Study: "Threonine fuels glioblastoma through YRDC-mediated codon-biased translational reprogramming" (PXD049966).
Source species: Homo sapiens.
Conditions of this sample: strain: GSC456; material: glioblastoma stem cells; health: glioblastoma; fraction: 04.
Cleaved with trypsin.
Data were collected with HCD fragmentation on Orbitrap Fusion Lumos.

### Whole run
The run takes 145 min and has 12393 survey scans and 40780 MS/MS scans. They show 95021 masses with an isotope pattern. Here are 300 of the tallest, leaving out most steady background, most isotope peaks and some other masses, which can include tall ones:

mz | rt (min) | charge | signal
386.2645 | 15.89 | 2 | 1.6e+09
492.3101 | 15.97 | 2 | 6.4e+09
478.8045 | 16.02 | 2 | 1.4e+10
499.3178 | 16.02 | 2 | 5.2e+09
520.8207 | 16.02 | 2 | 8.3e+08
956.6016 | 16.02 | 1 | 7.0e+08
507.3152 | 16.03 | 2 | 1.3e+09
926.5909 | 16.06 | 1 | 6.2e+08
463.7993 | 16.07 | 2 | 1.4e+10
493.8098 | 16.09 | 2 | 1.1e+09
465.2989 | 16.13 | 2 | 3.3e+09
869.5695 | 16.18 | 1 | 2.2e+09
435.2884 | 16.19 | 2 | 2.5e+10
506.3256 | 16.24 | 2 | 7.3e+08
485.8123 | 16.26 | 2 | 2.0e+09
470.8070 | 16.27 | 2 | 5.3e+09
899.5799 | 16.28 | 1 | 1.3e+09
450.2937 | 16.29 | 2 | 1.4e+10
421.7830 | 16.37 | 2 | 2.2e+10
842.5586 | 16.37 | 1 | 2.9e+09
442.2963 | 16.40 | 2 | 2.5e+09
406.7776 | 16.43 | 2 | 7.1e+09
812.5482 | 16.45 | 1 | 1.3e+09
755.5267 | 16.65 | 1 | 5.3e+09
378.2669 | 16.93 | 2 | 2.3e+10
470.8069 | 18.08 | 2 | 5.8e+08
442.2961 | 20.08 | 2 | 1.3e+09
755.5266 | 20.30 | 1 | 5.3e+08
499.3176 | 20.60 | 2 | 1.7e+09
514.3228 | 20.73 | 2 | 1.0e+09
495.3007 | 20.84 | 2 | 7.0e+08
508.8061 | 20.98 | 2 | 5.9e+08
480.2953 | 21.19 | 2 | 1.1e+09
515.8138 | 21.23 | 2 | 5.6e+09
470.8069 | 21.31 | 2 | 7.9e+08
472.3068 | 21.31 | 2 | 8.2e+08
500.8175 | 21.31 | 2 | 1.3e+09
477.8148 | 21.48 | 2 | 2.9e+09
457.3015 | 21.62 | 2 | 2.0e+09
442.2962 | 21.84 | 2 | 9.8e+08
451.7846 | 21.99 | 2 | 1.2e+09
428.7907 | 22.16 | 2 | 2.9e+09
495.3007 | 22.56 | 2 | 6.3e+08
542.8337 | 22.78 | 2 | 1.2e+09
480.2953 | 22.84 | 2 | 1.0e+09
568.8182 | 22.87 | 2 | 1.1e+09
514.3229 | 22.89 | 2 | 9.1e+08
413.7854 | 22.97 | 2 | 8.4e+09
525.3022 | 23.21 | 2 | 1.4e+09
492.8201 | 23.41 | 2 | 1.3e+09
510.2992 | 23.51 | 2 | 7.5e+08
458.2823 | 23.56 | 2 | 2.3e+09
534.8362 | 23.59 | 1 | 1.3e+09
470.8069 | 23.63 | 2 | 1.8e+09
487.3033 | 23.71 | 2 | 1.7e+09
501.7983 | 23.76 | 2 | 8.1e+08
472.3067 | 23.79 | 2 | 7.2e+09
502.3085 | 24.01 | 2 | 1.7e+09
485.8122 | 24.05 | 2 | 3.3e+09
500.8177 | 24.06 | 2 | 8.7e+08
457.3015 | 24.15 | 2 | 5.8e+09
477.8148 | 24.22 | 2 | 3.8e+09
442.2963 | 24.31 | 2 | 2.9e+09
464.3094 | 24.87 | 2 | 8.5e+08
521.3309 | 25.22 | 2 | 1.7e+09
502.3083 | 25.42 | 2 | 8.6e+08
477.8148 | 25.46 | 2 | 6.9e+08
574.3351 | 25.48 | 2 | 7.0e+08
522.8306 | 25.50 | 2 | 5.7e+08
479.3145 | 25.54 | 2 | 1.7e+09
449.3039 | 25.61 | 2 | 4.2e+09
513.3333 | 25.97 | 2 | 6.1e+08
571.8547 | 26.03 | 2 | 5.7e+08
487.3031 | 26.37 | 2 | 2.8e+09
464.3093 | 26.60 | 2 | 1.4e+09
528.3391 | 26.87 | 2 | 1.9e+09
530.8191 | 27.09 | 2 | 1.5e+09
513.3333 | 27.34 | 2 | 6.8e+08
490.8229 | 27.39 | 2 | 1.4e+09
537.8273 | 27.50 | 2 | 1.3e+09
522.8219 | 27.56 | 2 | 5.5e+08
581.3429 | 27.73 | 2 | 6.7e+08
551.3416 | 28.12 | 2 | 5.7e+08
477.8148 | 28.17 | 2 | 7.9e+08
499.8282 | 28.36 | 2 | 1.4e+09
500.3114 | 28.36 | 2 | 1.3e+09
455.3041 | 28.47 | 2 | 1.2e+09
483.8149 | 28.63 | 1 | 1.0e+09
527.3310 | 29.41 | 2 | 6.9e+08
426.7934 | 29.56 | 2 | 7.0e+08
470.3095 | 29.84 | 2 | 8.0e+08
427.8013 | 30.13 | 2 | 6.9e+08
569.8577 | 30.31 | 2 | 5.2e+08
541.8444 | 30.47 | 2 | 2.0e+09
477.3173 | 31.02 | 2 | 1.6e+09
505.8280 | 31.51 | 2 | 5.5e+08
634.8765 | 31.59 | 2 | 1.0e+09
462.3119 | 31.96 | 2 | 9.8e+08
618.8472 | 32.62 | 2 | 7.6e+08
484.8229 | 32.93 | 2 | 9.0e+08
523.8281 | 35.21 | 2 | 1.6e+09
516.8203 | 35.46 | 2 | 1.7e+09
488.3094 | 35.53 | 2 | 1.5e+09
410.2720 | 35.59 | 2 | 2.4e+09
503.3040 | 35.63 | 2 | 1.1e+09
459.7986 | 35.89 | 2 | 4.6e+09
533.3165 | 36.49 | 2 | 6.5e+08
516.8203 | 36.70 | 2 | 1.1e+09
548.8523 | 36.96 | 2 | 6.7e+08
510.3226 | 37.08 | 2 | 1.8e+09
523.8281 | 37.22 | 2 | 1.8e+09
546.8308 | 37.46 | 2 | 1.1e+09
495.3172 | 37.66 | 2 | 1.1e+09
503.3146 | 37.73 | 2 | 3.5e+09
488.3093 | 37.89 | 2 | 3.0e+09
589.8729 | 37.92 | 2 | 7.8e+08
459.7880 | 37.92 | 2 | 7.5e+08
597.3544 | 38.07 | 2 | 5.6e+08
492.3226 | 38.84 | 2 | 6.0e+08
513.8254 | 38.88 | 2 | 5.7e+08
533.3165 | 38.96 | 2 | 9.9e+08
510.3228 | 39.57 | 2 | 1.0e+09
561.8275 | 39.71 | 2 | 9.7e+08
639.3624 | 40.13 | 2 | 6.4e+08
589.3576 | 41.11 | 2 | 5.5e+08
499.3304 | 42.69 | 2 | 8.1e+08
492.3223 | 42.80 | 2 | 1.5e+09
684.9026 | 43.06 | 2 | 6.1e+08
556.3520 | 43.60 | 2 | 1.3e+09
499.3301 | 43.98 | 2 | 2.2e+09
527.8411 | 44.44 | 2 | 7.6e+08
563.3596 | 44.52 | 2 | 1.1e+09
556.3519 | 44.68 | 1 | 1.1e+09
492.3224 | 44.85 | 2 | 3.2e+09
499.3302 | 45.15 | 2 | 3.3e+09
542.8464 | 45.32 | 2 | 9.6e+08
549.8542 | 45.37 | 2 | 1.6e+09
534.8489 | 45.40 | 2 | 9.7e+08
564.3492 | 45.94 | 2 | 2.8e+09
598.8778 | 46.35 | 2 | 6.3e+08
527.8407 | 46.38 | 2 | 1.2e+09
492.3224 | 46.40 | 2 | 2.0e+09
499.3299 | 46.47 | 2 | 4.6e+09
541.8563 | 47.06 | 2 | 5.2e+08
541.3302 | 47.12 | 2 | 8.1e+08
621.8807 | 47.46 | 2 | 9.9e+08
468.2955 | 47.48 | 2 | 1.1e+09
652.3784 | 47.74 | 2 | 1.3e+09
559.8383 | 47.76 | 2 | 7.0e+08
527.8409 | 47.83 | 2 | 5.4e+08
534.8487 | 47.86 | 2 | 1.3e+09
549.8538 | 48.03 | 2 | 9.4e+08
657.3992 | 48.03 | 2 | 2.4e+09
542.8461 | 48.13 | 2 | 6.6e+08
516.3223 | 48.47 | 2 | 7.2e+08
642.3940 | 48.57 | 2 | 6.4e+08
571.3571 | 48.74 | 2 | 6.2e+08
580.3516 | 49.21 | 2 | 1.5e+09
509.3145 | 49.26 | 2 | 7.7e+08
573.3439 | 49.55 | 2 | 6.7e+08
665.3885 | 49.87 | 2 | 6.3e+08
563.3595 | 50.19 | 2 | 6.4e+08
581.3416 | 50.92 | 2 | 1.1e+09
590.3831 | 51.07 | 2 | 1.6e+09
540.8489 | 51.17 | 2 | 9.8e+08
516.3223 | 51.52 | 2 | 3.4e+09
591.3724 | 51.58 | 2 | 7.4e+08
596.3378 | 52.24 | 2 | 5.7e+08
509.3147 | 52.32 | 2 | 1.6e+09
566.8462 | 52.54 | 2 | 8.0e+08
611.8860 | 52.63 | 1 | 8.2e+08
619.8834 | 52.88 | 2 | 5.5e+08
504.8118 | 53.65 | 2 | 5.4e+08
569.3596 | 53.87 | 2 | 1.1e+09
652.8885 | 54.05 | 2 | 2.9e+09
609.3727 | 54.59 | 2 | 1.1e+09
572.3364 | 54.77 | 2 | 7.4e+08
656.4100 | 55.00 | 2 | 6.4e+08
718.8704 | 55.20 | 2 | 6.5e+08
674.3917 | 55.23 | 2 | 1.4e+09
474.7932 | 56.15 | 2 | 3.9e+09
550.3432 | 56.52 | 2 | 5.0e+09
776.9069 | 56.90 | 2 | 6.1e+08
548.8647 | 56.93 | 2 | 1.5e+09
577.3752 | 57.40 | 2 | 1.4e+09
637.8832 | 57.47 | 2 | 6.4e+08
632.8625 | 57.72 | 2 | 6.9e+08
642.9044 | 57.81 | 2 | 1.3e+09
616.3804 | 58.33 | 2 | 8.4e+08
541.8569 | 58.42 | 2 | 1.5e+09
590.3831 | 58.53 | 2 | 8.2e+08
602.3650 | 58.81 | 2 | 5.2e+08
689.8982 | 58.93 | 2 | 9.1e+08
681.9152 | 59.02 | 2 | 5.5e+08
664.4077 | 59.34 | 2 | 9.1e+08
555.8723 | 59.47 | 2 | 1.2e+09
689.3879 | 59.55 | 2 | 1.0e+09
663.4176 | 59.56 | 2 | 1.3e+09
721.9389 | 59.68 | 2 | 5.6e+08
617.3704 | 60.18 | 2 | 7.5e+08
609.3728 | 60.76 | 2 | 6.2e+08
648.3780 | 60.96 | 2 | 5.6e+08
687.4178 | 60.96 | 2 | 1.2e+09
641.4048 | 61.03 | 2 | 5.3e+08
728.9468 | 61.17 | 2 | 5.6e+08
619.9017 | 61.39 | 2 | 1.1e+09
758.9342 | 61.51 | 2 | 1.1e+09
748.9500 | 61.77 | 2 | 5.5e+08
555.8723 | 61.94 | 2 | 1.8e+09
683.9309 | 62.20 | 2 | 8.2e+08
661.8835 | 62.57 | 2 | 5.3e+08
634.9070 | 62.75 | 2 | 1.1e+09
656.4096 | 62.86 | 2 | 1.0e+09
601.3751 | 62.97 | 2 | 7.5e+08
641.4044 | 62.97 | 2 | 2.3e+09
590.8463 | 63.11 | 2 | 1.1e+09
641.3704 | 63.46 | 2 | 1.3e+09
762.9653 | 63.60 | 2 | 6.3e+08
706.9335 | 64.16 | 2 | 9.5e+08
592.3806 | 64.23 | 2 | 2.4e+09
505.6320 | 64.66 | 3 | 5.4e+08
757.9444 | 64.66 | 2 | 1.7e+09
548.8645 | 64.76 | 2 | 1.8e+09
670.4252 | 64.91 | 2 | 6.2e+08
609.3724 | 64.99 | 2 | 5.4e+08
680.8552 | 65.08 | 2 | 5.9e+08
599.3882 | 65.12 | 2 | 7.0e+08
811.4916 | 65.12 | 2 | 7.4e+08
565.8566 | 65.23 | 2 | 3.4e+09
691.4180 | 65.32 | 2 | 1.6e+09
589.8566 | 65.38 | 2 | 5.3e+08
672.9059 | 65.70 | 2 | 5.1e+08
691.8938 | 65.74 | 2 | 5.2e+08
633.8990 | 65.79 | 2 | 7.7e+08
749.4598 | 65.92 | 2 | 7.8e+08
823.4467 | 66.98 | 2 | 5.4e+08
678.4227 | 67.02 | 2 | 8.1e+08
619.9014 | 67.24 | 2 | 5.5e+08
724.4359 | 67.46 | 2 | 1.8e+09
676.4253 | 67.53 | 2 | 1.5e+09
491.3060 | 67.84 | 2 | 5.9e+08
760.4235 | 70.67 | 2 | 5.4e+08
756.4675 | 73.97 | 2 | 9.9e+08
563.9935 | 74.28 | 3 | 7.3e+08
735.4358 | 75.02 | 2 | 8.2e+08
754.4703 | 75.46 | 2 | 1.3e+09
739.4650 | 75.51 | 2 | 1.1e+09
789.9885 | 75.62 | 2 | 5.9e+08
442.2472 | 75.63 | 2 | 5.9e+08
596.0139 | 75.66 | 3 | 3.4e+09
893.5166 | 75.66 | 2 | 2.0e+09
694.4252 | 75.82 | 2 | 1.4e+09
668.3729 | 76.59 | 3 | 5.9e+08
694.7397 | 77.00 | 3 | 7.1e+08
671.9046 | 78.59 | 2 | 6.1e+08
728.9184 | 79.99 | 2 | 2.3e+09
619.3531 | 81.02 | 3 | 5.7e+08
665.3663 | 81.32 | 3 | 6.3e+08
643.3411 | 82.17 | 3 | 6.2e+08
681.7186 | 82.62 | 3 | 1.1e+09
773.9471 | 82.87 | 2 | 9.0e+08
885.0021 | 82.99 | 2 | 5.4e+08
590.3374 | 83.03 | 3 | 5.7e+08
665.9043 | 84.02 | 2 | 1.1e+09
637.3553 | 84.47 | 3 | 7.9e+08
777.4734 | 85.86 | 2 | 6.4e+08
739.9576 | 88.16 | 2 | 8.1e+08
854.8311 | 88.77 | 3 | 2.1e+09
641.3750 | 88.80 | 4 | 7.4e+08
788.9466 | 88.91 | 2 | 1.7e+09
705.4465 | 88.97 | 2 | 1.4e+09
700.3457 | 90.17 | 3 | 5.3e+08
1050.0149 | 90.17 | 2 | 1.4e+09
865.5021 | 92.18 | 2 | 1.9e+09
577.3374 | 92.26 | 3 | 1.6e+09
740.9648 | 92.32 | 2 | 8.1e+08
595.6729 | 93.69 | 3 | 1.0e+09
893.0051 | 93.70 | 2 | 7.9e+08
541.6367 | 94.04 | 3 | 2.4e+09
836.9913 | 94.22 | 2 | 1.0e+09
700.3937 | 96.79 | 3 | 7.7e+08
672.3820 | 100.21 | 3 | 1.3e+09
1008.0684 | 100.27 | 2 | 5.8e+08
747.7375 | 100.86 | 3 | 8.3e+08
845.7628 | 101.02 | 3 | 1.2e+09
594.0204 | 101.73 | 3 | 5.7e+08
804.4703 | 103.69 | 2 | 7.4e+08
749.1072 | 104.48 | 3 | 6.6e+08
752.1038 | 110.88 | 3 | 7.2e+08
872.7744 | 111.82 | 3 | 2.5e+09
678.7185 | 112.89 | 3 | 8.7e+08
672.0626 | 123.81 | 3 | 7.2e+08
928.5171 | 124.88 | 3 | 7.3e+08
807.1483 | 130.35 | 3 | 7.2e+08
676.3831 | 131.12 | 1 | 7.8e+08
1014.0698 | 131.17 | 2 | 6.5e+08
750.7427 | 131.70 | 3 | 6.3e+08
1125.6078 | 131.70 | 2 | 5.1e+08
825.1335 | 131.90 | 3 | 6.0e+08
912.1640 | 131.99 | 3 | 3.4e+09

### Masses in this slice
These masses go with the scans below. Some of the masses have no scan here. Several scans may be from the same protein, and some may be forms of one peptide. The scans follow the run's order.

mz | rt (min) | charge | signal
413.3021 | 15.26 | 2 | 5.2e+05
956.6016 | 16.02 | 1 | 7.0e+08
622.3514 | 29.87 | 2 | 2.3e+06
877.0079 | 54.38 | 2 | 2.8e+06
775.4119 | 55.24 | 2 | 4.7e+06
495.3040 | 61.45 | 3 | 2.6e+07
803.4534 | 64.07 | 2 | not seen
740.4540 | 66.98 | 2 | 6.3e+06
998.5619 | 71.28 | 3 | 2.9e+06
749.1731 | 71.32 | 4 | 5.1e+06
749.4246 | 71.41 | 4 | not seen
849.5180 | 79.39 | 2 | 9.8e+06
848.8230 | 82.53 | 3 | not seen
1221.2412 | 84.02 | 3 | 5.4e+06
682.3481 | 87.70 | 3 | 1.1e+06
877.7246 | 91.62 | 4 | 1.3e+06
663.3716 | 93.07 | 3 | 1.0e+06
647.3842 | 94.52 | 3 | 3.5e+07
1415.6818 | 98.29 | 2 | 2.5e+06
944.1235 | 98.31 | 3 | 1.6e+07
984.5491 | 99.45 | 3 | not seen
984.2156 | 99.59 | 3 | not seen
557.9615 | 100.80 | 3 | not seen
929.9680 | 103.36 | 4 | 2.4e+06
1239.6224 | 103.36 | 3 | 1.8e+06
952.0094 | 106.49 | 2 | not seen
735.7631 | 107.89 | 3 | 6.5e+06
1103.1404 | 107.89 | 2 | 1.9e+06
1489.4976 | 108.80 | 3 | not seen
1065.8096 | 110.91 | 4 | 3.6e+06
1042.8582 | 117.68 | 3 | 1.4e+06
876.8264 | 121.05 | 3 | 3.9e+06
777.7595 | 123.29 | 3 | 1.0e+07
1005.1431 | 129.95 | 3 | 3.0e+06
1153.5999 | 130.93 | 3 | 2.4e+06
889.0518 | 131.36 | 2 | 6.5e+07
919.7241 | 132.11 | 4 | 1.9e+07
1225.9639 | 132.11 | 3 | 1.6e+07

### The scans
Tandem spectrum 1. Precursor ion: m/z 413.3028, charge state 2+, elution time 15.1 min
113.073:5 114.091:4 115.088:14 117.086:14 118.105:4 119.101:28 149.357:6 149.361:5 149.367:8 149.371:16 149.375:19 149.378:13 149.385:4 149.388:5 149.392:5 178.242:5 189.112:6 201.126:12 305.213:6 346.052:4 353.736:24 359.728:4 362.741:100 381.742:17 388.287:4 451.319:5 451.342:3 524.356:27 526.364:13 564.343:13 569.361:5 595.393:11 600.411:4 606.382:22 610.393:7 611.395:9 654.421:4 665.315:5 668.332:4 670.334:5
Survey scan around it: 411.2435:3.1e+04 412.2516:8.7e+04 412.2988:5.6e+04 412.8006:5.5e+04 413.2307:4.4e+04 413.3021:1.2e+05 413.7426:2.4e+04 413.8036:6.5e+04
Identified fragments: none
Best match: no peptide assigned

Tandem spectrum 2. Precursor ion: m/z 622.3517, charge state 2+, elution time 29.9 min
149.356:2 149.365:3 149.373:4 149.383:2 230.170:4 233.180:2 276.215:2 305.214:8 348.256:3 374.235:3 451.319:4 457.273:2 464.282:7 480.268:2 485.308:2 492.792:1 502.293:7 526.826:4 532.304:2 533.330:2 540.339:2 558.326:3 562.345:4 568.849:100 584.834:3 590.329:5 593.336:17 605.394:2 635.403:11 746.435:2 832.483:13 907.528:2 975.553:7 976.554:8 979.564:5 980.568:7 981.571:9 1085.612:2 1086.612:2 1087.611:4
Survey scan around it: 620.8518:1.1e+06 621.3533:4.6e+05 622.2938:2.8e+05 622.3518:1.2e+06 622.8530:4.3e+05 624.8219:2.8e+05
Identified fragments: none
Best match: unidentified

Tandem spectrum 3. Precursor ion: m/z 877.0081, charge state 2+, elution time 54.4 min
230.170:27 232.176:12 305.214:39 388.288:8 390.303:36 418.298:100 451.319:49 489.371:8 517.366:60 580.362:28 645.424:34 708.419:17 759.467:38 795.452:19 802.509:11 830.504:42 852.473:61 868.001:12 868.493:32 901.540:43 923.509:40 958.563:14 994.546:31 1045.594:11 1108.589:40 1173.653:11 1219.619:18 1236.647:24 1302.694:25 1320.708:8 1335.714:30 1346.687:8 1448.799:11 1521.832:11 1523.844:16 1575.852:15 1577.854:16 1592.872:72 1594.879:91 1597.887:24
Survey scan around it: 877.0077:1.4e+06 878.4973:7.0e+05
Identified fragments: none
Best match: none found

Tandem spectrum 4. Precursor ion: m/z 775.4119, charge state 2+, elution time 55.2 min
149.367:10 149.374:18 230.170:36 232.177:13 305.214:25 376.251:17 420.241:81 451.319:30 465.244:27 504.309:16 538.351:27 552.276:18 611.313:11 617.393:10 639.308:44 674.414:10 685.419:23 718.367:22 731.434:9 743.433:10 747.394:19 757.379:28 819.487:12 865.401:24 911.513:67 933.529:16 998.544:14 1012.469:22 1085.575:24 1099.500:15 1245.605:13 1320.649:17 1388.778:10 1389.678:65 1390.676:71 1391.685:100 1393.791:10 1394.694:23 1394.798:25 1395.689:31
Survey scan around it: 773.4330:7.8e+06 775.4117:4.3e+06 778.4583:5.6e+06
Identified fragments:
mz,ion
451.32,y1
538.35,y2
685.42,y3
911.51,y5
998.54,y6
1085.58,y7
465.24,b1
552.28,b2
639.31,b3
865.40,b5
1012.47,b6
1099.50,b7
611.31,a3
305.21,intact tag
Best match: [TMTpro]-C[Carbamidomethyl]SSPEFSK[TMTpro], 0.99

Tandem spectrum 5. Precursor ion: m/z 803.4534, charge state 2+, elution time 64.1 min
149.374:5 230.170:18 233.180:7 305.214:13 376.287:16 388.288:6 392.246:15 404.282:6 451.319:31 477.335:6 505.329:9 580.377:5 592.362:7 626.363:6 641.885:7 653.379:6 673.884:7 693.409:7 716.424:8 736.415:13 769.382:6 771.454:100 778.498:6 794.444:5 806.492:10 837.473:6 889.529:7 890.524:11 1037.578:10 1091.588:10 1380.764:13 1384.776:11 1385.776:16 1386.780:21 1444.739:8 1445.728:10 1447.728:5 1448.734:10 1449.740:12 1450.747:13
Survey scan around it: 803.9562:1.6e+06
Identified fragments:
mz,ion
451.32,y1
653.38,y3
392.25,b1
505.33,b2
592.36,b3
693.41,b4
806.49,b5
736.42,y4-CH4SO
1037.58,y7-CH4SO
889.53,b6-CH4SO
1091.59,b8-CH4SO
477.34,a2
778.50,a5
771.45,precursor-CH4SO++
794.44,precursor-H2O++
305.21,intact tag
Best match: [TMTpro]-SISTLM[Oxidation]SDK[TMTpro], 0.99

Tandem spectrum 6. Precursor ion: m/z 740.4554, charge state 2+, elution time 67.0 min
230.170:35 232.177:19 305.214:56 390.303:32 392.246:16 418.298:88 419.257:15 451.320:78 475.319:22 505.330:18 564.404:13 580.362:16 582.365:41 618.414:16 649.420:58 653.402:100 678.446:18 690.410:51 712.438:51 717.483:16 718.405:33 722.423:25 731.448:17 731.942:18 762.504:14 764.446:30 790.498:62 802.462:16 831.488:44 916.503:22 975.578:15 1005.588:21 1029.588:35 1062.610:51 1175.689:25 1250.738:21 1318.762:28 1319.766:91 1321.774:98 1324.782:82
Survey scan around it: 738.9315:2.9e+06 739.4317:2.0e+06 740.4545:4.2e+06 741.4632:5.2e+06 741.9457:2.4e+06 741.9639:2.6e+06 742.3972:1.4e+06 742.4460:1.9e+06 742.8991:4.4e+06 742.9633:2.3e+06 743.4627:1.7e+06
Identified fragments:
mz,ion
451.32,y1
649.42,y3
762.50,y4
419.26,b1
718.41,b4
831.49,b5
1029.59,b7
690.41,a4
731.45,precursor-H2O++
731.94,precursor-NH3++
305.21,intact tag
Best match: [TMTpro]-NVAELPTK[TMTpro], 0.95

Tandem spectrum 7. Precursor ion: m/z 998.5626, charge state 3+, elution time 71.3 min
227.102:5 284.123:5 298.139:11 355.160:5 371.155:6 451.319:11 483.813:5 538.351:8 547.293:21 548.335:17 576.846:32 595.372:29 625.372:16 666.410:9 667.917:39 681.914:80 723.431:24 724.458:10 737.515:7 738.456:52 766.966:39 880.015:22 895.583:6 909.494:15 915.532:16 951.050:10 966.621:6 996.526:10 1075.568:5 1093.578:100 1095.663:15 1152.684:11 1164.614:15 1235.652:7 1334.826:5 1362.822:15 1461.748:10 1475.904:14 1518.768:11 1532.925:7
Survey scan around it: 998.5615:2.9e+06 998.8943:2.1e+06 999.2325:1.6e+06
Identified fragments:
mz,ion
451.32,y1
538.35,y2
595.37,y3
666.41,y4
723.43,y5
909.49,y7
996.53,y8
1093.58,y9
547.29,y9++
1164.61,y10
1235.65,y11
1461.75,y13
1518.77,y14
737.52,b1
895.58,b3
966.62,b4
483.81,b4++
1095.66,b5
548.34,b5++
1152.68,b6
576.85,b6++
625.37,b7++
1362.82,b8
681.91,b8++
1475.90,b9
738.46,b9++
1532.93,b10
766.97,b10++
880.02,b12++
915.53,b13++
951.05,b14++
1075.57,y9-H2O
1334.83,a8
227.10,int(PE)
284.12,int(EGP)
298.14,int(PEA)
355.16,int(AEGP)
371.16,int(PSGE)
Best match: [TMTpro]-K[TMTpro]ASAEGPLLGPEAAPSGEGAGSK[TMTpro], 0.99

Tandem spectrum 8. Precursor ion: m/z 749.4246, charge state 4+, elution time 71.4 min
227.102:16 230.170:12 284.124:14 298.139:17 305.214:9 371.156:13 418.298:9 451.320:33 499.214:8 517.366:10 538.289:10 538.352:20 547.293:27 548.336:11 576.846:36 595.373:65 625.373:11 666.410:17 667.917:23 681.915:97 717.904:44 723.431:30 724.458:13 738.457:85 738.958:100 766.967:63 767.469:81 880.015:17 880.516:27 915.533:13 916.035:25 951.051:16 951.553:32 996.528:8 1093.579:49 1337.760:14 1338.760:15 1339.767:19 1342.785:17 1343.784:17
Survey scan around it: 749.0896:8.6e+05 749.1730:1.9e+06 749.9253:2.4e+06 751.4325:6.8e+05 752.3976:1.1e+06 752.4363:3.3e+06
Identified fragments:
mz,ion
451.32,y1
538.35,y2
595.37,y3
666.41,y4
723.43,y5
996.53,y8
1093.58,y9
547.29,y9++
548.34,b5++
576.85,b6++
625.37,b7++
681.92,b8++
738.46,b9++
766.97,b10++
880.02,b12++
915.53,b13++
951.05,b14++
538.29,y9-H2O++
227.10,int(PE)
284.12,int(EGP)
298.14,int(PEA)
371.16,int(PSGE)
499.21,int(PSGEGA)
305.21,intact tag
738.96,b9++ isotope
767.47,b10++ isotope
880.52,b12++ isotope
916.04,b13++ isotope
951.55,b14++ isotope
Best match: [TMTpro]-K[TMTpro]ASAEGPLLGPEAAPSGEGAGSK[TMTpro] at M+1, 0.99

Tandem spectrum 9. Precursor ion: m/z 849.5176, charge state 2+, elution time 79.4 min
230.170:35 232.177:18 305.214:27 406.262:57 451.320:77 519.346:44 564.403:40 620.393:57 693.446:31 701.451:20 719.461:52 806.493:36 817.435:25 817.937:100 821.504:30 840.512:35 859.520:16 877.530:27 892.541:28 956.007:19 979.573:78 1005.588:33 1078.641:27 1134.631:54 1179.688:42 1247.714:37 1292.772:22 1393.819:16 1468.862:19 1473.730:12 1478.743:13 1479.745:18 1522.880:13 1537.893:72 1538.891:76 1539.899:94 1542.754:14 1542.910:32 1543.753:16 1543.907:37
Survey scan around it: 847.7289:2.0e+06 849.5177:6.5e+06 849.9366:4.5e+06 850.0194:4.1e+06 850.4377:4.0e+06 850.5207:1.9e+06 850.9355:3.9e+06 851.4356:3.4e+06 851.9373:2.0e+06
Identified fragments:
mz,ion
451.32,y1
564.40,y2
693.45,y3
821.50,y4
892.54,y5
979.57,y6
1078.64,y7
1179.69,y8
1292.77,y9
406.26,b1
519.35,b2
620.39,b3
719.46,b4
806.49,b5
877.53,b6
1005.59,b7
1134.63,b8
1247.71,b9
701.45,b4-H2O
859.52,b6-H2O
840.51,precursor-H2O++
305.21,intact tag
Best match: [TMTpro]-TITVSAQELK[TMTpro], 0.99

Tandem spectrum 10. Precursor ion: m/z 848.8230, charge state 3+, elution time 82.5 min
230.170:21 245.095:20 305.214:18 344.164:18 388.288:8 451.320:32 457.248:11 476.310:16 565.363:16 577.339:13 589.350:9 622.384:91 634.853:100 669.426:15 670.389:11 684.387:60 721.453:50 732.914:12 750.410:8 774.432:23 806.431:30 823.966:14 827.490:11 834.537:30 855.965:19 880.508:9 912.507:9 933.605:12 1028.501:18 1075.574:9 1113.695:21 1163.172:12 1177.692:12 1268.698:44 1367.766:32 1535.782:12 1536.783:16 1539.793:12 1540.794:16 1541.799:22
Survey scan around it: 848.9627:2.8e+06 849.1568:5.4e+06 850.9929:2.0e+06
Identified fragments:
mz,ion
451.32,y1
565.36,y2
622.38,y3
721.45,y4
834.54,y5
933.61,y6
1177.69,y8
589.35,y8++
476.31,b3++
577.34,b5++
1268.70,b6
634.85,b6++
1367.77,b7
684.39,b7++
732.91,b8++
806.43,b9++
855.97,b10++
912.51,b11++
1113.70,y8-CH4SO
827.49,precursor-CH4SO+++
245.10,int(PM[Oxidation])
344.16,int(VPM[Oxidation])
457.25,int(PM[Oxidation]VL)
305.21,intact tag
Best match: [TMTpro]-VK[TMTpro]DSDDVPM[Oxidation]VLVGNK[TMTpro], 0.99

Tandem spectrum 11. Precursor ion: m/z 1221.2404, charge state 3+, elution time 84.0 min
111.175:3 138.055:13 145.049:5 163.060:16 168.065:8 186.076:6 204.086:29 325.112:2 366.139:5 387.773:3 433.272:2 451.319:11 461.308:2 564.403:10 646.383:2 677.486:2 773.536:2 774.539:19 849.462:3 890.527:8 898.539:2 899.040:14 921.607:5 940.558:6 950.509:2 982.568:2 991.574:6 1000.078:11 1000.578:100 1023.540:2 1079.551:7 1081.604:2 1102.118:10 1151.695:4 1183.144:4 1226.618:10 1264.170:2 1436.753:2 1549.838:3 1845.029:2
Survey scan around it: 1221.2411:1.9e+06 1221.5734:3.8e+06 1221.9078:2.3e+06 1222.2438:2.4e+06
Identified fragments:
mz,ion
451.32,y1
564.40,y2
677.49,y3
774.54,y4
387.77,y4++
921.61,y5
461.31,y5++
1151.70,y7
433.27,b1
646.38,b3
1023.54,b6
138.06,ox HexNAc fragment
168.07,ox HexNAc-2H2O
186.08,ox HexNAc-H2O
204.09,ox HexNAc
366.14,ox HexHexNAc
899.04,Y0++
1000.58,Y1++
1102.12,Y2++
1183.14,Y3++
1264.17,Y4++
Best match: [TMTpro]-QN[Glycan:HexNAc2Hex9]VTEFPIIK[TMTpro], 0.90

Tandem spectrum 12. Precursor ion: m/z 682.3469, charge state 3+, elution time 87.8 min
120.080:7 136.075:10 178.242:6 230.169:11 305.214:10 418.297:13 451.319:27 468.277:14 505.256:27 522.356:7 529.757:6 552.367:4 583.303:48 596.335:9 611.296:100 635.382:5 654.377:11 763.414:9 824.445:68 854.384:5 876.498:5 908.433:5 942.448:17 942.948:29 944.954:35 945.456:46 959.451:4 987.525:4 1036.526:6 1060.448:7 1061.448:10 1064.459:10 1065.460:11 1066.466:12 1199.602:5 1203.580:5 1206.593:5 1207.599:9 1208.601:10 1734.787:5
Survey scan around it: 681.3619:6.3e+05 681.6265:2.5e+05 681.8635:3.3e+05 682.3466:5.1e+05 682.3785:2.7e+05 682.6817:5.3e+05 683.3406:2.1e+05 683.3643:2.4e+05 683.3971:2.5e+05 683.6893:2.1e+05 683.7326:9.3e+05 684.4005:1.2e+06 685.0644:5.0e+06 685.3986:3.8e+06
Identified fragments: none
Best match: no reliable match

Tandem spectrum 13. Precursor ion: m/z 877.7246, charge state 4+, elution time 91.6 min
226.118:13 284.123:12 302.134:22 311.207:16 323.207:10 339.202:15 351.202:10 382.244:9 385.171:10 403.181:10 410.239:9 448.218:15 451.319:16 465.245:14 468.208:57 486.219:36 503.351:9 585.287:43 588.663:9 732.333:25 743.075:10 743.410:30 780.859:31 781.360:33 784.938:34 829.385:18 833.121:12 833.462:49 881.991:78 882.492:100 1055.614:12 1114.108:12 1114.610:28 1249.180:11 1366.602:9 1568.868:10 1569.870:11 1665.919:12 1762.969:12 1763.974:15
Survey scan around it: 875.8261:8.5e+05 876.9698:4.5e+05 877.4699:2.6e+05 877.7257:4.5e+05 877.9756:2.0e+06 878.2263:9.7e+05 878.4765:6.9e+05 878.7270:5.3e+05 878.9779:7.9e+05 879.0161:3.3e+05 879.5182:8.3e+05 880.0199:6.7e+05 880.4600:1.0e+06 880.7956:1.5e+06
Identified fragments:
mz,ion
1568.87,y12
784.94,y12++
1665.92,y13
833.46,y13++
1762.97,y14
881.99,y14++
1114.11,y19++
743.08,y19+++
302.13,b3
403.18,b4
284.12,b3-H2O
385.17,b4-H2O
486.22,b5-H2O
585.29,b6-H2O
226.12,int(PAG)
339.20,int(VAPA)
351.20,int(PGPV)
465.25,int(PGPVN)
882.49,y14++ isotope
1114.61,y19++ isotope
1569.87,y12 isotope
1763.97,y14 isotope
Best match: [Acetyl]-STATTVAPAGIPATPGPVNPPPPEVSNPSK[TMTpro]PGR, 0.60

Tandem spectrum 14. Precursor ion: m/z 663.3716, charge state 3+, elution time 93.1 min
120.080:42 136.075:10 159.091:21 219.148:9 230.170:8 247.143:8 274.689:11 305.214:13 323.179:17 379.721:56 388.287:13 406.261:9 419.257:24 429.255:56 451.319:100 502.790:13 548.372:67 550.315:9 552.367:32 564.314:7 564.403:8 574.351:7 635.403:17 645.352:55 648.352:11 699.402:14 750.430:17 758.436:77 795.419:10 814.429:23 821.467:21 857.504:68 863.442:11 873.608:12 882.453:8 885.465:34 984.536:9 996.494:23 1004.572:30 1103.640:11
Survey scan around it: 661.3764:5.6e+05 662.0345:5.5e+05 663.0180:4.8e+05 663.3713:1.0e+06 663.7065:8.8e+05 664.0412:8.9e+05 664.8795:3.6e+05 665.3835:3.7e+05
Identified fragments:
mz,ion
451.32,y1
552.37,y2
699.40,y3
814.43,y4
885.47,y5
984.54,y6
419.26,b1
645.35,b3
758.44,b4
857.50,b5
1004.57,b6
1103.64,b7
635.40,y3-CH4SO
750.43,y4-CH4SO
821.47,y5-CH4SO
219.15,int(VF-CO)
247.14,int(VF)
120.08,imm F
305.21,intact tag
Best match: [TMTpro]-NPEIVFVADM[Oxidation]TK[TMTpro], 0.99

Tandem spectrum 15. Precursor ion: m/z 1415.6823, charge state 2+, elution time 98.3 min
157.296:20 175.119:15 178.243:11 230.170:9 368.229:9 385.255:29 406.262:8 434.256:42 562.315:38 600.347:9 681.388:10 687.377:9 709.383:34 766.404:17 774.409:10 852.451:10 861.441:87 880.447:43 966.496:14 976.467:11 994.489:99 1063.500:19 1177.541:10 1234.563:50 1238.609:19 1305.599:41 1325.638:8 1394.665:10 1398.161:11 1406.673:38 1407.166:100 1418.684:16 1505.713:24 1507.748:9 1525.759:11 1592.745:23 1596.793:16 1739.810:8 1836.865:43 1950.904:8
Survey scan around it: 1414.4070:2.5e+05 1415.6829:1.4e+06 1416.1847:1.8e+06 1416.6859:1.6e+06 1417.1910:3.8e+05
Identified fragments:
mz,ion
175.12,y1
385.26,y3
600.35,y5
687.38,y6
774.41,y7
861.44,y8
976.47,y9
1063.50,y10
1177.54,y11
1234.56,y12
1305.60,y13
1418.68,y14
1505.71,y15
1592.75,y16
1739.81,y17
1836.87,y18
1950.90,y19
434.26,b1
562.32,b2
709.38,b3
766.40,b4
880.45,b5
994.49,b6
1238.61,b8
1325.64,b9
1525.76,b11
1596.79,b12
368.23,y3-NH3
1394.67,b10-H2O
1507.75,b11-H2O
406.26,a1
681.39,a3
852.45,a5
966.50,a6
1406.67,precursor-H2O++
1407.17,precursor-NH3++
Best match: [TMTpro]-EQFGNNPFSSLAGNSDSSSSQPLR, 0.99

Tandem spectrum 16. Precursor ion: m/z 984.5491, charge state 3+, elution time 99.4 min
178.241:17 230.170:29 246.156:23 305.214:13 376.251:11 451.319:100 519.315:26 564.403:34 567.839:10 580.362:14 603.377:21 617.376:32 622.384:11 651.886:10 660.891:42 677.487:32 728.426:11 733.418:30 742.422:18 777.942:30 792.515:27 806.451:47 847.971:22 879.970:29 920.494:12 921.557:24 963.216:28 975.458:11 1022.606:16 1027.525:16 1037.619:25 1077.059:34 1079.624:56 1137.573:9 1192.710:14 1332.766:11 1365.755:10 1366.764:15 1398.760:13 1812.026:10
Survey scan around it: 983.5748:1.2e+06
Identified fragments:
mz,ion
451.32,y1
564.40,y2
677.49,y3
792.52,y4
921.56,y5
1022.61,y6
1079.62,y7
1192.71,y8
1037.62,b4
519.32,b4++
567.84,b5++
617.38,b6++
660.89,b7++
742.42,b8++
777.94,b9++
806.45,b10++
879.97,b11++
1137.57,b16++
1332.77,y10-CH4SO
651.89,b7-H2O++
733.42,b8-H2O++
305.21,intact tag
Best match: [TMTpro]-K[TMTpro]GENPVSYAGM[Oxidation]LGTEDLLK[TMTpro] at M+1, 0.99

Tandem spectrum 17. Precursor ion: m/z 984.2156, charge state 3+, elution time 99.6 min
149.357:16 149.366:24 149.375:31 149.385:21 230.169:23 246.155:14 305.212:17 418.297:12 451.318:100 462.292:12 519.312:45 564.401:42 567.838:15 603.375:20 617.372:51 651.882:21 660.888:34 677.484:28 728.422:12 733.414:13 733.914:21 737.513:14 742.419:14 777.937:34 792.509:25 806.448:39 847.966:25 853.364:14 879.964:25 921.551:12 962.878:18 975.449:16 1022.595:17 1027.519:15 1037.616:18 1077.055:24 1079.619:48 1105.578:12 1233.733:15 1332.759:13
Identified fragments:
mz,ion
451.32,y1
564.40,y2
677.48,y3
792.51,y4
921.55,y5
1022.60,y6
1079.62,y7
737.51,b1
462.29,b3++
1037.62,b4
519.31,b4++
567.84,b5++
1233.73,b6
617.37,b6++
660.89,b7++
742.42,b8++
777.94,b9++
806.45,b10++
879.96,b11++
1332.76,y10-CH4SO
651.88,b7-H2O++
733.41,b8-H2O++
962.88,precursor-CH4SO+++
305.21,intact tag
733.91,b8-H2O++ isotope
Best match: [TMTpro]-K[TMTpro]GENPVSYAGM[Oxidation]LGTEDLLK[TMTpro], 0.99

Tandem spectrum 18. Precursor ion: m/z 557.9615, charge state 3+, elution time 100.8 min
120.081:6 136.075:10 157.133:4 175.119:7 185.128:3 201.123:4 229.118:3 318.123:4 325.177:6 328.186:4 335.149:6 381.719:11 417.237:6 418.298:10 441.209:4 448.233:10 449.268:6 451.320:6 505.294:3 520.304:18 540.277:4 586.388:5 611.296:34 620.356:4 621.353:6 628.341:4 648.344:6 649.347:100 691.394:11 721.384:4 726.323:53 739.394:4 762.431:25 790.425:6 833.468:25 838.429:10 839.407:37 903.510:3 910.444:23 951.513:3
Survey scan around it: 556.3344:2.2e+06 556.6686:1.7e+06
Identified fragments:
mz,ion
175.12,y1
335.15,y2
448.23,y3
611.30,y4
726.32,y5
839.41,y6
910.44,y7
449.27,b2
520.30,b3
649.35,b4
762.43,b5
833.47,b6
318.12,y2-NH3
621.35,a4
157.13,int(LA-CO)
185.13,int(LA)
201.12,int(LD-CO)
229.12,int(LD)
136.08,imm Y
Best match: [TMTpro]-SGAELALDYLC[Carbamidomethyl]R, 0.99

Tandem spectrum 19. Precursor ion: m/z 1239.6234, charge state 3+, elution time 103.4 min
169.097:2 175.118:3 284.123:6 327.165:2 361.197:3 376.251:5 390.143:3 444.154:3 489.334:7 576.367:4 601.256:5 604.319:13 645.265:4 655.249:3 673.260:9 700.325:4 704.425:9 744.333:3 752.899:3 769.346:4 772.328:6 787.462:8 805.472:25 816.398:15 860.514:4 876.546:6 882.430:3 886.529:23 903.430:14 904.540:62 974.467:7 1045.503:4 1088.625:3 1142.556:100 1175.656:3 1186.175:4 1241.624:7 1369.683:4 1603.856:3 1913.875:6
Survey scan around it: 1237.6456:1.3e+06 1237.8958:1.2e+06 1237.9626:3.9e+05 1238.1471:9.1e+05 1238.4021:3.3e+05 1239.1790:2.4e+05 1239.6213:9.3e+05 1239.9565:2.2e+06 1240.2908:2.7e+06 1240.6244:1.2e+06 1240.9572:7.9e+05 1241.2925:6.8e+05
Identified fragments:
mz,ion
175.12,y1
361.20,y2
604.32,y5
816.40,y7
903.43,y8
974.47,y9
1045.50,y10
1142.56,y11
1241.62,y12
1369.68,y14
1913.88,y19
376.25,b1
489.33,b2
576.37,b3
704.43,b4
805.47,b5
904.54,b6
1088.63,b8
1175.66,b9
1603.86,b14
787.46,b5-H2O
886.53,b6-H2O
876.55,a6
169.10,int(PA)
284.12,int(PAD)
327.17,int(PAAS)
390.14,int(C[Carbamidomethyl]TGA)
444.15,int(PADC[Carbamidomethyl])
Best match: [TMTpro]-ALSQTVPSSGTNGVSLPADC[Carbamidomethyl]TGAVPAASPDTAAWR, 0.99

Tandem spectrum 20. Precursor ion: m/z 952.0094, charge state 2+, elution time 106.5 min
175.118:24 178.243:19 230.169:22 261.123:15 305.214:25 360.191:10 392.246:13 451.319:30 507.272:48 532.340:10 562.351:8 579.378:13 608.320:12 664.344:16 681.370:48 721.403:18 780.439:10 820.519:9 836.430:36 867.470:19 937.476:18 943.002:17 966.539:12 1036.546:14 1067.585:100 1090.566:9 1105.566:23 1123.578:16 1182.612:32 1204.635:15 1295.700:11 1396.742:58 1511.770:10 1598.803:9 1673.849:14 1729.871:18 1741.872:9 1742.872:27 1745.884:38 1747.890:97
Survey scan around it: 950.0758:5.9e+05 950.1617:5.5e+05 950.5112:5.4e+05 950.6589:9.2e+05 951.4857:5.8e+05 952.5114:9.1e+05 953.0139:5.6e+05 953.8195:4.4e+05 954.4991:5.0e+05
Identified fragments:
mz,ion
175.12,y1
681.37,y5
780.44,y6
867.47,y7
966.54,y8
1067.59,y9
1182.61,y10
1295.70,y11
1396.74,y12
1511.77,y13
392.25,b1
507.27,b2
608.32,b3
721.40,b4
836.43,b5
937.48,b6
1036.55,b7
1123.58,b8
664.34,y5-NH3
1105.57,b8-H2O
1204.64,b9-H2O
943.00,precursor-H2O++
261.12,int(PY)
360.19,int(VPY)
305.21,intact tag
Best match: [TMTpro]-SDTIDTVSVPYVFR, 0.99

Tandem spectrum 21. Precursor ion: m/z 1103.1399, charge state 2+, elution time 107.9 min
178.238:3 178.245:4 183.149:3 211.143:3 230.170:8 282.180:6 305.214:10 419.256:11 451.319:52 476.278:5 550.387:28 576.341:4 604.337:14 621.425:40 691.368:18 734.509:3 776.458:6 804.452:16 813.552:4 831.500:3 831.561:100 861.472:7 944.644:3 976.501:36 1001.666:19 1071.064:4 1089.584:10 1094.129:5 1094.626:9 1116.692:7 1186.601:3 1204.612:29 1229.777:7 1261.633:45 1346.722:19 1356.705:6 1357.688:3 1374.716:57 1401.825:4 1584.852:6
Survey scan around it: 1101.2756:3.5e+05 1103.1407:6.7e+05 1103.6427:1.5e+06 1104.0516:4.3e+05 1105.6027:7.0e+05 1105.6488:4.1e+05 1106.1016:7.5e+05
Identified fragments:
mz,ion
451.32,y1
550.39,y2
621.43,y3
734.51,y4
831.56,y5
944.64,y6
1001.67,y7
1116.69,y8
1229.78,y9
1401.83,y11
419.26,b1
476.28,b2
604.34,b3
691.37,b4
804.45,b5
861.47,b6
976.50,b7
1089.58,b8
1204.61,b9
1261.63,b10
1374.72,b11
1584.85,b13
1186.60,b9-H2O
1356.71,b11-H2O
1357.69,b11-NH3
576.34,a3
776.46,a5
1346.72,a11
1094.13,precursor-H2O++
1094.63,precursor-NH3++
183.15,int(IP-CO)
211.14,int(IP)
282.18,int(PIA)
305.21,intact tag
Best match: [TMTpro]-NGQSLGDLDGIPIAVK[TMTpro], 0.99

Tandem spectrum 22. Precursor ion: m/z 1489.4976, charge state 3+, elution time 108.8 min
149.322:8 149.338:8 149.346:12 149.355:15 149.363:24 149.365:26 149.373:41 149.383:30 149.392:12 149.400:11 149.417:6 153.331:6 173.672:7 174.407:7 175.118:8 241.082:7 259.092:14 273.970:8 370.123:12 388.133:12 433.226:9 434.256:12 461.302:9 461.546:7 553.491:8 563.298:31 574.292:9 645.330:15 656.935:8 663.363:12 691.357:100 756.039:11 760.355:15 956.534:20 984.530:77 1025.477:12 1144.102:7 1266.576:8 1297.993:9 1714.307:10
Identified fragments: none
Best match: not identified

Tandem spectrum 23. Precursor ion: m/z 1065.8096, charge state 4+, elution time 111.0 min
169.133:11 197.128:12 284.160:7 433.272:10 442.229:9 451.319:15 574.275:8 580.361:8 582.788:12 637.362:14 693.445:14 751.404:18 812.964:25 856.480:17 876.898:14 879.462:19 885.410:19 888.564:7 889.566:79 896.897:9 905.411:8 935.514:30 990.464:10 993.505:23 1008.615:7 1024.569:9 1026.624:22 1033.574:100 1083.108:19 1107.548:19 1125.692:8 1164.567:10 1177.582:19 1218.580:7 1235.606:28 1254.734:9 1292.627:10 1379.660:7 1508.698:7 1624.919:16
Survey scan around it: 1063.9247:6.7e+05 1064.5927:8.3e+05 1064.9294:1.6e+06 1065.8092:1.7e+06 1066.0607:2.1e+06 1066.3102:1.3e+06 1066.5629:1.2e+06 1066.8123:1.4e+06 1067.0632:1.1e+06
Identified fragments:
mz,ion
451.32,y1
580.36,y2
693.45,y3
889.57,y5
1026.62,y6
1125.69,y7
1254.73,y8
1624.92,y12
812.96,y12++
856.48,y13++
935.51,y15++
1033.57,y17++
1083.11,y18++
433.27,b2
637.36,b4
751.40,b5
879.46,b6
993.51,b7
1107.55,b8
1164.57,b9
1235.61,b10
1292.63,b11
1379.66,b12
1508.70,b13
1008.62,y6-H2O
1024.57,y17-H2O++
1218.58,b10-NH3
169.13,int(VP-CO)
197.13,int(VP)
284.16,int(PVS)
442.23,int(PVSAS)
Best match: [TMTpro]-GAGFNQNNGAGSENFGLGVVPVSASPSSVEVHPVLEK[TMTpro], 0.99

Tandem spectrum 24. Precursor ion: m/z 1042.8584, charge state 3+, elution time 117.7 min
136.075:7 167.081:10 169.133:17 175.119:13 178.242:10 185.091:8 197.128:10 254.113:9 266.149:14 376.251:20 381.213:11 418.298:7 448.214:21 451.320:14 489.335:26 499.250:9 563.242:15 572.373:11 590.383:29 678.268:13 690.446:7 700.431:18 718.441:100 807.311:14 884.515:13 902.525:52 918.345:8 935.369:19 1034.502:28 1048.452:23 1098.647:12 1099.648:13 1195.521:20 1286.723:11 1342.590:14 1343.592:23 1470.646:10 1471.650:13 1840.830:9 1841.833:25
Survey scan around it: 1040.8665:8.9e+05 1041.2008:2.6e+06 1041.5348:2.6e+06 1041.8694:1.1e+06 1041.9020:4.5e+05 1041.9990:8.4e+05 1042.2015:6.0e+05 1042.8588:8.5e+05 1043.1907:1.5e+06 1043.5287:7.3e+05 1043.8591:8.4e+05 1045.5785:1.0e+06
Identified fragments:
mz,ion
175.12,y1
448.21,y4
563.24,y5
678.27,y6
807.31,y7
935.37,y8
1048.45,y9
1195.52,y10
1342.59,y11
1470.65,y12
1840.83,y16
376.25,b1
489.34,b2
590.38,b3
718.44,b4
902.53,b6
1098.65,b8
1286.72,b10
918.35,y8-NH3
572.37,b3-H2O
700.43,b4-H2O
884.52,b6-H2O
690.45,a4
167.08,int(PS-H2O)
169.13,int(PV-CO)
185.09,int(PS)
197.13,int(PV)
381.21,int(PSPV)
499.25,int(PSSVQ)
1099.65,b8 isotope
1471.65,y12 isotope
Best match: [TMTpro]-ALTQPSPVSTPSSVQFFLQEDDSADR, 0.99

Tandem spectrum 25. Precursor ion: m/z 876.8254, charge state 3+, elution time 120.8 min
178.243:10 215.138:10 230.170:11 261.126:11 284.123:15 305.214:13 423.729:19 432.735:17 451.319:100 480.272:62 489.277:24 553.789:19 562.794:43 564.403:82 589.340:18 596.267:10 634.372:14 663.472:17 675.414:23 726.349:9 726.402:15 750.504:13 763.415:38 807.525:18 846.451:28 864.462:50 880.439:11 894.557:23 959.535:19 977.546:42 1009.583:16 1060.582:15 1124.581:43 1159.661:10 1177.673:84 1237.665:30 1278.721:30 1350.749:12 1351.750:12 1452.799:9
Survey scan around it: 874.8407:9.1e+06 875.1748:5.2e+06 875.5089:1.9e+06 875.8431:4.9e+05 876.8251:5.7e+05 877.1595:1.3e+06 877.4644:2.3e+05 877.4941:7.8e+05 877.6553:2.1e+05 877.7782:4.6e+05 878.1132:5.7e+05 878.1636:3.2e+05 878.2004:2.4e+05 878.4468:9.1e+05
Identified fragments:
mz,ion
451.32,y1
564.40,y2
663.47,y3
750.50,y4
807.53,y5
894.56,y6
1009.58,y7
1177.67,y9
589.34,y9++
1278.72,y10
634.37,b3
763.42,b4
864.46,b5
977.55,b6
1124.58,b7
1237.67,b8
1350.75,b9
1159.66,y9-H2O
846.45,b5-H2O
959.54,b6-H2O
1060.58,b7-CH4SO
215.14,int(TL)
261.13,int(LM[Oxidation])
284.12,int(PAD)
305.21,intact tag
1351.75,b9 isotope
Best match: [TMTpro]-ESLETLM[Oxidation]LITPADSGSVLK[TMTpro], 0.99

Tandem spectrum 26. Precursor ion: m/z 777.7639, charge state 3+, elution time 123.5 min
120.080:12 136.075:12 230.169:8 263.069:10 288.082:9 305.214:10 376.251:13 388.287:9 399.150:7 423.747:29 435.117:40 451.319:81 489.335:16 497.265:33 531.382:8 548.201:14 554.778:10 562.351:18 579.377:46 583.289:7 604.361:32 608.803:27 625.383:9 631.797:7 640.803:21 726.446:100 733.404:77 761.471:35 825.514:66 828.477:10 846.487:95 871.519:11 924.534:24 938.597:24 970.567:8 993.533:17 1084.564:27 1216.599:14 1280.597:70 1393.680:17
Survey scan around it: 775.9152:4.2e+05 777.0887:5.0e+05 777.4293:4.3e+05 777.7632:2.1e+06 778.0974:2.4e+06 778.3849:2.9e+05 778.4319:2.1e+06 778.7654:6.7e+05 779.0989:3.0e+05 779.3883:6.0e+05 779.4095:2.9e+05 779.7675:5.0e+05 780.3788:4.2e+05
Identified fragments:
mz,ion
451.32,y1
579.38,y2
726.45,y3
825.51,y4
938.60,y5
376.25,b1
489.34,b2
604.36,b3
733.40,b4
846.49,b5
1280.60,b9
1393.68,b10
562.35,y2-NH3
828.48,b5-H2O
1216.60,b9-CH4SO
263.07,int(M[Oxidation]D)
288.08,int(DGD)
435.12,int(M[Oxidation]DGD)
120.08,imm F
305.21,intact tag
Best match: [TMTpro]-ALDELM[Oxidation]DGDIIVFQK[TMTpro], 0.99

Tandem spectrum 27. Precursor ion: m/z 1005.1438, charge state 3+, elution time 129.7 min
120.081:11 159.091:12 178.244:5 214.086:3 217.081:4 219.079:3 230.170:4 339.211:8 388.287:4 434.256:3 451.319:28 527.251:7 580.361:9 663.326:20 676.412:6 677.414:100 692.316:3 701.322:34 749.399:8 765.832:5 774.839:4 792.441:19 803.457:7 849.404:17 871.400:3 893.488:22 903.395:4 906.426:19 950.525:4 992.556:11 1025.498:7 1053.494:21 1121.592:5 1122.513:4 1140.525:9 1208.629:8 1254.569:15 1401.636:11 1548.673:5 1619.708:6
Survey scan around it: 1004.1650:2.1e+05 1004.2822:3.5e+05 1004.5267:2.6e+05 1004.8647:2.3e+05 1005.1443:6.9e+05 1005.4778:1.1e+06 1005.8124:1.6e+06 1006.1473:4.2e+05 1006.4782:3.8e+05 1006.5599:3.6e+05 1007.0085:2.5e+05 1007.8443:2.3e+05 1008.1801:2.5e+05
Identified fragments:
mz,ion
451.32,y1
580.36,y2
677.41,y3
339.21,y3++
792.44,y4
893.49,y5
992.56,y6
1121.59,y7
1208.63,y8
434.26,b1
663.33,b3
849.40,b4
906.43,b5
1053.49,b6
1140.53,b7
1254.57,b8
1401.64,b9
1548.67,b10
1619.71,b11
1122.51,b7-H2O
1025.50,a6
217.08,int(SE)
219.08,int(M[Oxidation]A)
120.08,imm F
159.09,imm W
Best match: [TMTpro]-ENDWGFSNFM[Oxidation]AWSEVTDPEK[TMTpro], 0.99

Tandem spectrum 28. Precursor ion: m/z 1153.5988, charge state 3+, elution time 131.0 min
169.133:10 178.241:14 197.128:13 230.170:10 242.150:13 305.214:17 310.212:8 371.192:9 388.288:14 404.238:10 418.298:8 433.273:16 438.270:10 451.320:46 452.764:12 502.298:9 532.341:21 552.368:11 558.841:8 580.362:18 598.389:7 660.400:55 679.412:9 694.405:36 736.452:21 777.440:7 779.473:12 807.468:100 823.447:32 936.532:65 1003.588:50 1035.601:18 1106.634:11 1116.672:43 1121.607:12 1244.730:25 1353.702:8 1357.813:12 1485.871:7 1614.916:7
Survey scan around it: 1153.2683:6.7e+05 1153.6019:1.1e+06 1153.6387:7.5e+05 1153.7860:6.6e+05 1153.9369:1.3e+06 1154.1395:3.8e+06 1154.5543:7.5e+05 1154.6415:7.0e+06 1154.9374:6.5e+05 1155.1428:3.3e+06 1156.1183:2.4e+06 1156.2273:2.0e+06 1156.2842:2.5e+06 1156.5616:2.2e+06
Identified fragments:
mz,ion
451.32,y1
580.36,y2
694.41,y3
823.45,y4
936.53,y5
1035.60,y6
1106.63,y7
1353.70,y9
433.27,b1
532.34,b2
660.40,b3
807.47,b4
1003.59,b6
1116.67,b7
1244.73,b8
1357.81,b9
1485.87,b10
1614.92,b11
779.47,a4
169.13,int(PV-CO)
197.13,int(PV)
242.15,int(IQ)
310.21,int(PVI)
371.19,int(LQE)
438.27,int(PVIQ)
679.41,int(PVIQLQ)
305.21,intact tag
Best match: [TMTpro]-QVQFPVIQLQELM[Oxidation]DDC[Carbamidomethyl]SAVLENEK[TMTpro] at M+1, 0.99

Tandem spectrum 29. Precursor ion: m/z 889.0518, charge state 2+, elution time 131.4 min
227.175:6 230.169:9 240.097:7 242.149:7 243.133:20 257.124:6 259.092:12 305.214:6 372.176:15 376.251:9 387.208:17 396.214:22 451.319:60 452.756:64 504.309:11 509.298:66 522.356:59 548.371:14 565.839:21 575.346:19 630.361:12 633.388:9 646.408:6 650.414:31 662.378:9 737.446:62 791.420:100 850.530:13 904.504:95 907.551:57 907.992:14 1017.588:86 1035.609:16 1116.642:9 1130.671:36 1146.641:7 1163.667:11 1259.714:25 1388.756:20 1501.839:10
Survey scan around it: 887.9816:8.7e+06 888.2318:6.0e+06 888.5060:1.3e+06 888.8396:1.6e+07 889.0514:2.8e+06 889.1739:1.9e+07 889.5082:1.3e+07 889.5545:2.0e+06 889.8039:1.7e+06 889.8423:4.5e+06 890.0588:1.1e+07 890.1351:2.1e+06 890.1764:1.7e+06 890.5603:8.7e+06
Identified fragments:
mz,ion
451.32,y1
548.37,y2
646.41,b3
1116.64,b7
305.21,intact tag
Best match: [TMTpro]-ILDVLEEIPK[TMTpro], 0.75

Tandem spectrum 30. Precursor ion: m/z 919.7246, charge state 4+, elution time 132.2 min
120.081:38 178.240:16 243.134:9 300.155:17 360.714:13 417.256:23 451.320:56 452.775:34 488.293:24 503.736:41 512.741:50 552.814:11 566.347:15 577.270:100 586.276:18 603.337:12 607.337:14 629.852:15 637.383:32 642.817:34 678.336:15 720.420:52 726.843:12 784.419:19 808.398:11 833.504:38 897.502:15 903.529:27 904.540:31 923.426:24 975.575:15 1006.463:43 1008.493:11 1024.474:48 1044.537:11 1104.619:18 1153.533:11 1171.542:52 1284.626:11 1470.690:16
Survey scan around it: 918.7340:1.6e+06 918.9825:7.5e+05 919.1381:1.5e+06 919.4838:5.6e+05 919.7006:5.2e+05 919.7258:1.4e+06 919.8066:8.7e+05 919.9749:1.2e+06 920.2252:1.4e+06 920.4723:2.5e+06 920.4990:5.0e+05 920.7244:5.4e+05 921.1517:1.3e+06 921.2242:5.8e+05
Identified fragments:
mz,ion
451.32,y1
566.35,y2
637.38,y3
784.42,y4
897.50,y5
1044.54,y6
607.34,b3
720.42,b4
833.50,b5
904.54,b6
975.58,b7
1104.62,b8
Best match: [TMTpro]-STNLLAAETASLEEQLQGWGEVM[Oxidation]LM[Oxidation]ADK[TMTpro], 0.90

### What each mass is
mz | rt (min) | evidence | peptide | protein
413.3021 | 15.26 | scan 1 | unknown | -
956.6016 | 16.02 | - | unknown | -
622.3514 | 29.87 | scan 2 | unknown | -
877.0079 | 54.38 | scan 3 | unknown | -
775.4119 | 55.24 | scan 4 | [TMTpro]-C[Carbamidomethyl]SSPEFSK[TMTpro] | CPNE1
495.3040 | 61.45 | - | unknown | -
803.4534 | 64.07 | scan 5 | [TMTpro]-SISTLM[Oxidation]SDK[TMTpro] | SLC4A2
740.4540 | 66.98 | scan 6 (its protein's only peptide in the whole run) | [TMTpro]-NVAELPTK[TMTpro] | USP1 (rests on one peptide)
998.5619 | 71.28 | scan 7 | [TMTpro]-K[TMTpro]ASAEGPLLGPEAAPSGEGAGSK[TMTpro] | CHLSN
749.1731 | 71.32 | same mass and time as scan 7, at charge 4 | [TMTpro]-K[TMTpro]ASAEGPLLGPEAAPSGEGAGSK[TMTpro] | CHLSN
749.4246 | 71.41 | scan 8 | [TMTpro]-K[TMTpro]ASAEGPLLGPEAAPSGEGAGSK[TMTpro] at M+1 | CHLSN
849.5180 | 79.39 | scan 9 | [TMTpro]-TITVSAQELK[TMTpro] | CPNE1
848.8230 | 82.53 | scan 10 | [TMTpro]-VK[TMTpro]DSDDVPM[Oxidation]VLVGNK[TMTpro] | HRAS (or a close relative)
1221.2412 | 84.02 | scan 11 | [TMTpro]-QN[Glycan:HexNAc2Hex9]VTEFPIIK[TMTpro] | TXNDC16
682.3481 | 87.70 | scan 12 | unknown | -
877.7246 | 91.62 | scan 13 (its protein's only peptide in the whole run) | [Acetyl]-STATTVAPAGIPATPGPVNPPPPEVSNPSK[TMTpro]PGR (uncertain) | BRD3, if the peptide is right (rests on one peptide)
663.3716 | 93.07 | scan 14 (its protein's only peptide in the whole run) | [TMTpro]-NPEIVFVADM[Oxidation]TK[TMTpro] | VPS13A (rests on one peptide)
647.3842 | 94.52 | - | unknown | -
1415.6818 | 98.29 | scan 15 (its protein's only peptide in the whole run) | [TMTpro]-EQFGNNPFSSLAGNSDSSSSQPLR | UBQLN4 (rests on one peptide)
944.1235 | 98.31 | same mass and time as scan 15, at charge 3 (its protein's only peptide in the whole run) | [TMTpro]-EQFGNNPFSSLAGNSDSSSSQPLR | UBQLN4 (rests on one peptide)
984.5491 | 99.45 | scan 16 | [TMTpro]-K[TMTpro]GENPVSYAGM[Oxidation]LGTEDLLK[TMTpro] at M+1 | TXNDC16
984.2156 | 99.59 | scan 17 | [TMTpro]-K[TMTpro]GENPVSYAGM[Oxidation]LGTEDLLK[TMTpro] | TXNDC16
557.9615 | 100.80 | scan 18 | [TMTpro]-SGAELALDYLC[Carbamidomethyl]R | CHLSN
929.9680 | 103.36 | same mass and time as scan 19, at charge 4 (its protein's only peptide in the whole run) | [TMTpro]-ALSQTVPSSGTNGVSLPADC[Carbamidomethyl]TGAVPAASPDTAAWR | RANBP3 (rests on one peptide)
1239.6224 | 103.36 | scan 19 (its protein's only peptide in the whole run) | [TMTpro]-ALSQTVPSSGTNGVSLPADC[Carbamidomethyl]TGAVPAASPDTAAWR | RANBP3 (rests on one peptide)
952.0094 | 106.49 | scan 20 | [TMTpro]-SDTIDTVSVPYVFR | POLR1B
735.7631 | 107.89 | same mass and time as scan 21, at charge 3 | [TMTpro]-NGQSLGDLDGIPIAVK[TMTpro] | QRSL1
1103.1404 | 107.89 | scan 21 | [TMTpro]-NGQSLGDLDGIPIAVK[TMTpro] | QRSL1
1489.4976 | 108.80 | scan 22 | unknown | -
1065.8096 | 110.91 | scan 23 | [TMTpro]-GAGFNQNNGAGSENFGLGVVPVSASPSSVEVHPVLEK[TMTpro] | YTHDF3
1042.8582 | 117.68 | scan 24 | [TMTpro]-ALTQPSPVSTPSSVQFFLQEDDSADR | SLC4A2
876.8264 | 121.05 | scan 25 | [TMTpro]-ESLETLM[Oxidation]LITPADSGSVLK[TMTpro] | EPB41L5
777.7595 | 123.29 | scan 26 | [TMTpro]-ALDELM[Oxidation]DGDIIVFQK[TMTpro] | USP7
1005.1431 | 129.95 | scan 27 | [TMTpro]-ENDWGFSNFM[Oxidation]AWSEVTDPEK[TMTpro] | USP7
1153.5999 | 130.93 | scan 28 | [TMTpro]-QVQFPVIQLQELM[Oxidation]DDC[Carbamidomethyl]SAVLENEK[TMTpro] at M+1 | QRSL1
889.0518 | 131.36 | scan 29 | [TMTpro]-ILDVLEEIPK[TMTpro] (uncertain) | NDUFA5, if the peptide is right
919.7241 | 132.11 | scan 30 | [TMTpro]-STNLLAAETASLEEQLQGWGEVM[Oxidation]LM[Oxidation]ADK[TMTpro] | ARL6IP1
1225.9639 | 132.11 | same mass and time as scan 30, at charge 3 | [TMTpro]-STNLLAAETASLEEQLQGWGEVM[Oxidation]LM[Oxidation]ADK[TMTpro] | ARL6IP1

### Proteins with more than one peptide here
- Scans 4 and 9: 2 peptides of Copine-1 (CPNE1, Q99829). These scans cover residues 53-60 and 126-135 of its 537 residues.
- Scans 5 and 24: 2 peptides of Anion exchange protein 2 (SLC4A2, P04920). These scans cover residues 139-164 and 575-583 of its 1241 residues.
- Scans 7, 8 and 18: 2 peptides of Protein cholesin (CHLSN, Q9BRJ6). These scans cover residues 21-43 and 97-108 of its 194 residues.
- Scans 11, 16 and 17: 2 peptides of Thioredoxin domain-containing protein 16 (TXNDC16, Q9P2K2). These scans cover residues 459-468 and 472-490 of its 825 residues.
- Scans 21 and 28: 2 peptides of Glutamyl-tRNA(Gln) amidotransferase subunit A, mitochondrial (QRSL1, Q9H0R6). These scans cover residues 61-76 and 497-520 of its 528 residues.
- Scans 26 and 27: 2 peptides of Ubiquitin carboxyl-terminal hydrolase 7 (USP7, Q93009). These scans cover residues 162-181 and 756-770 of its 1102 residues.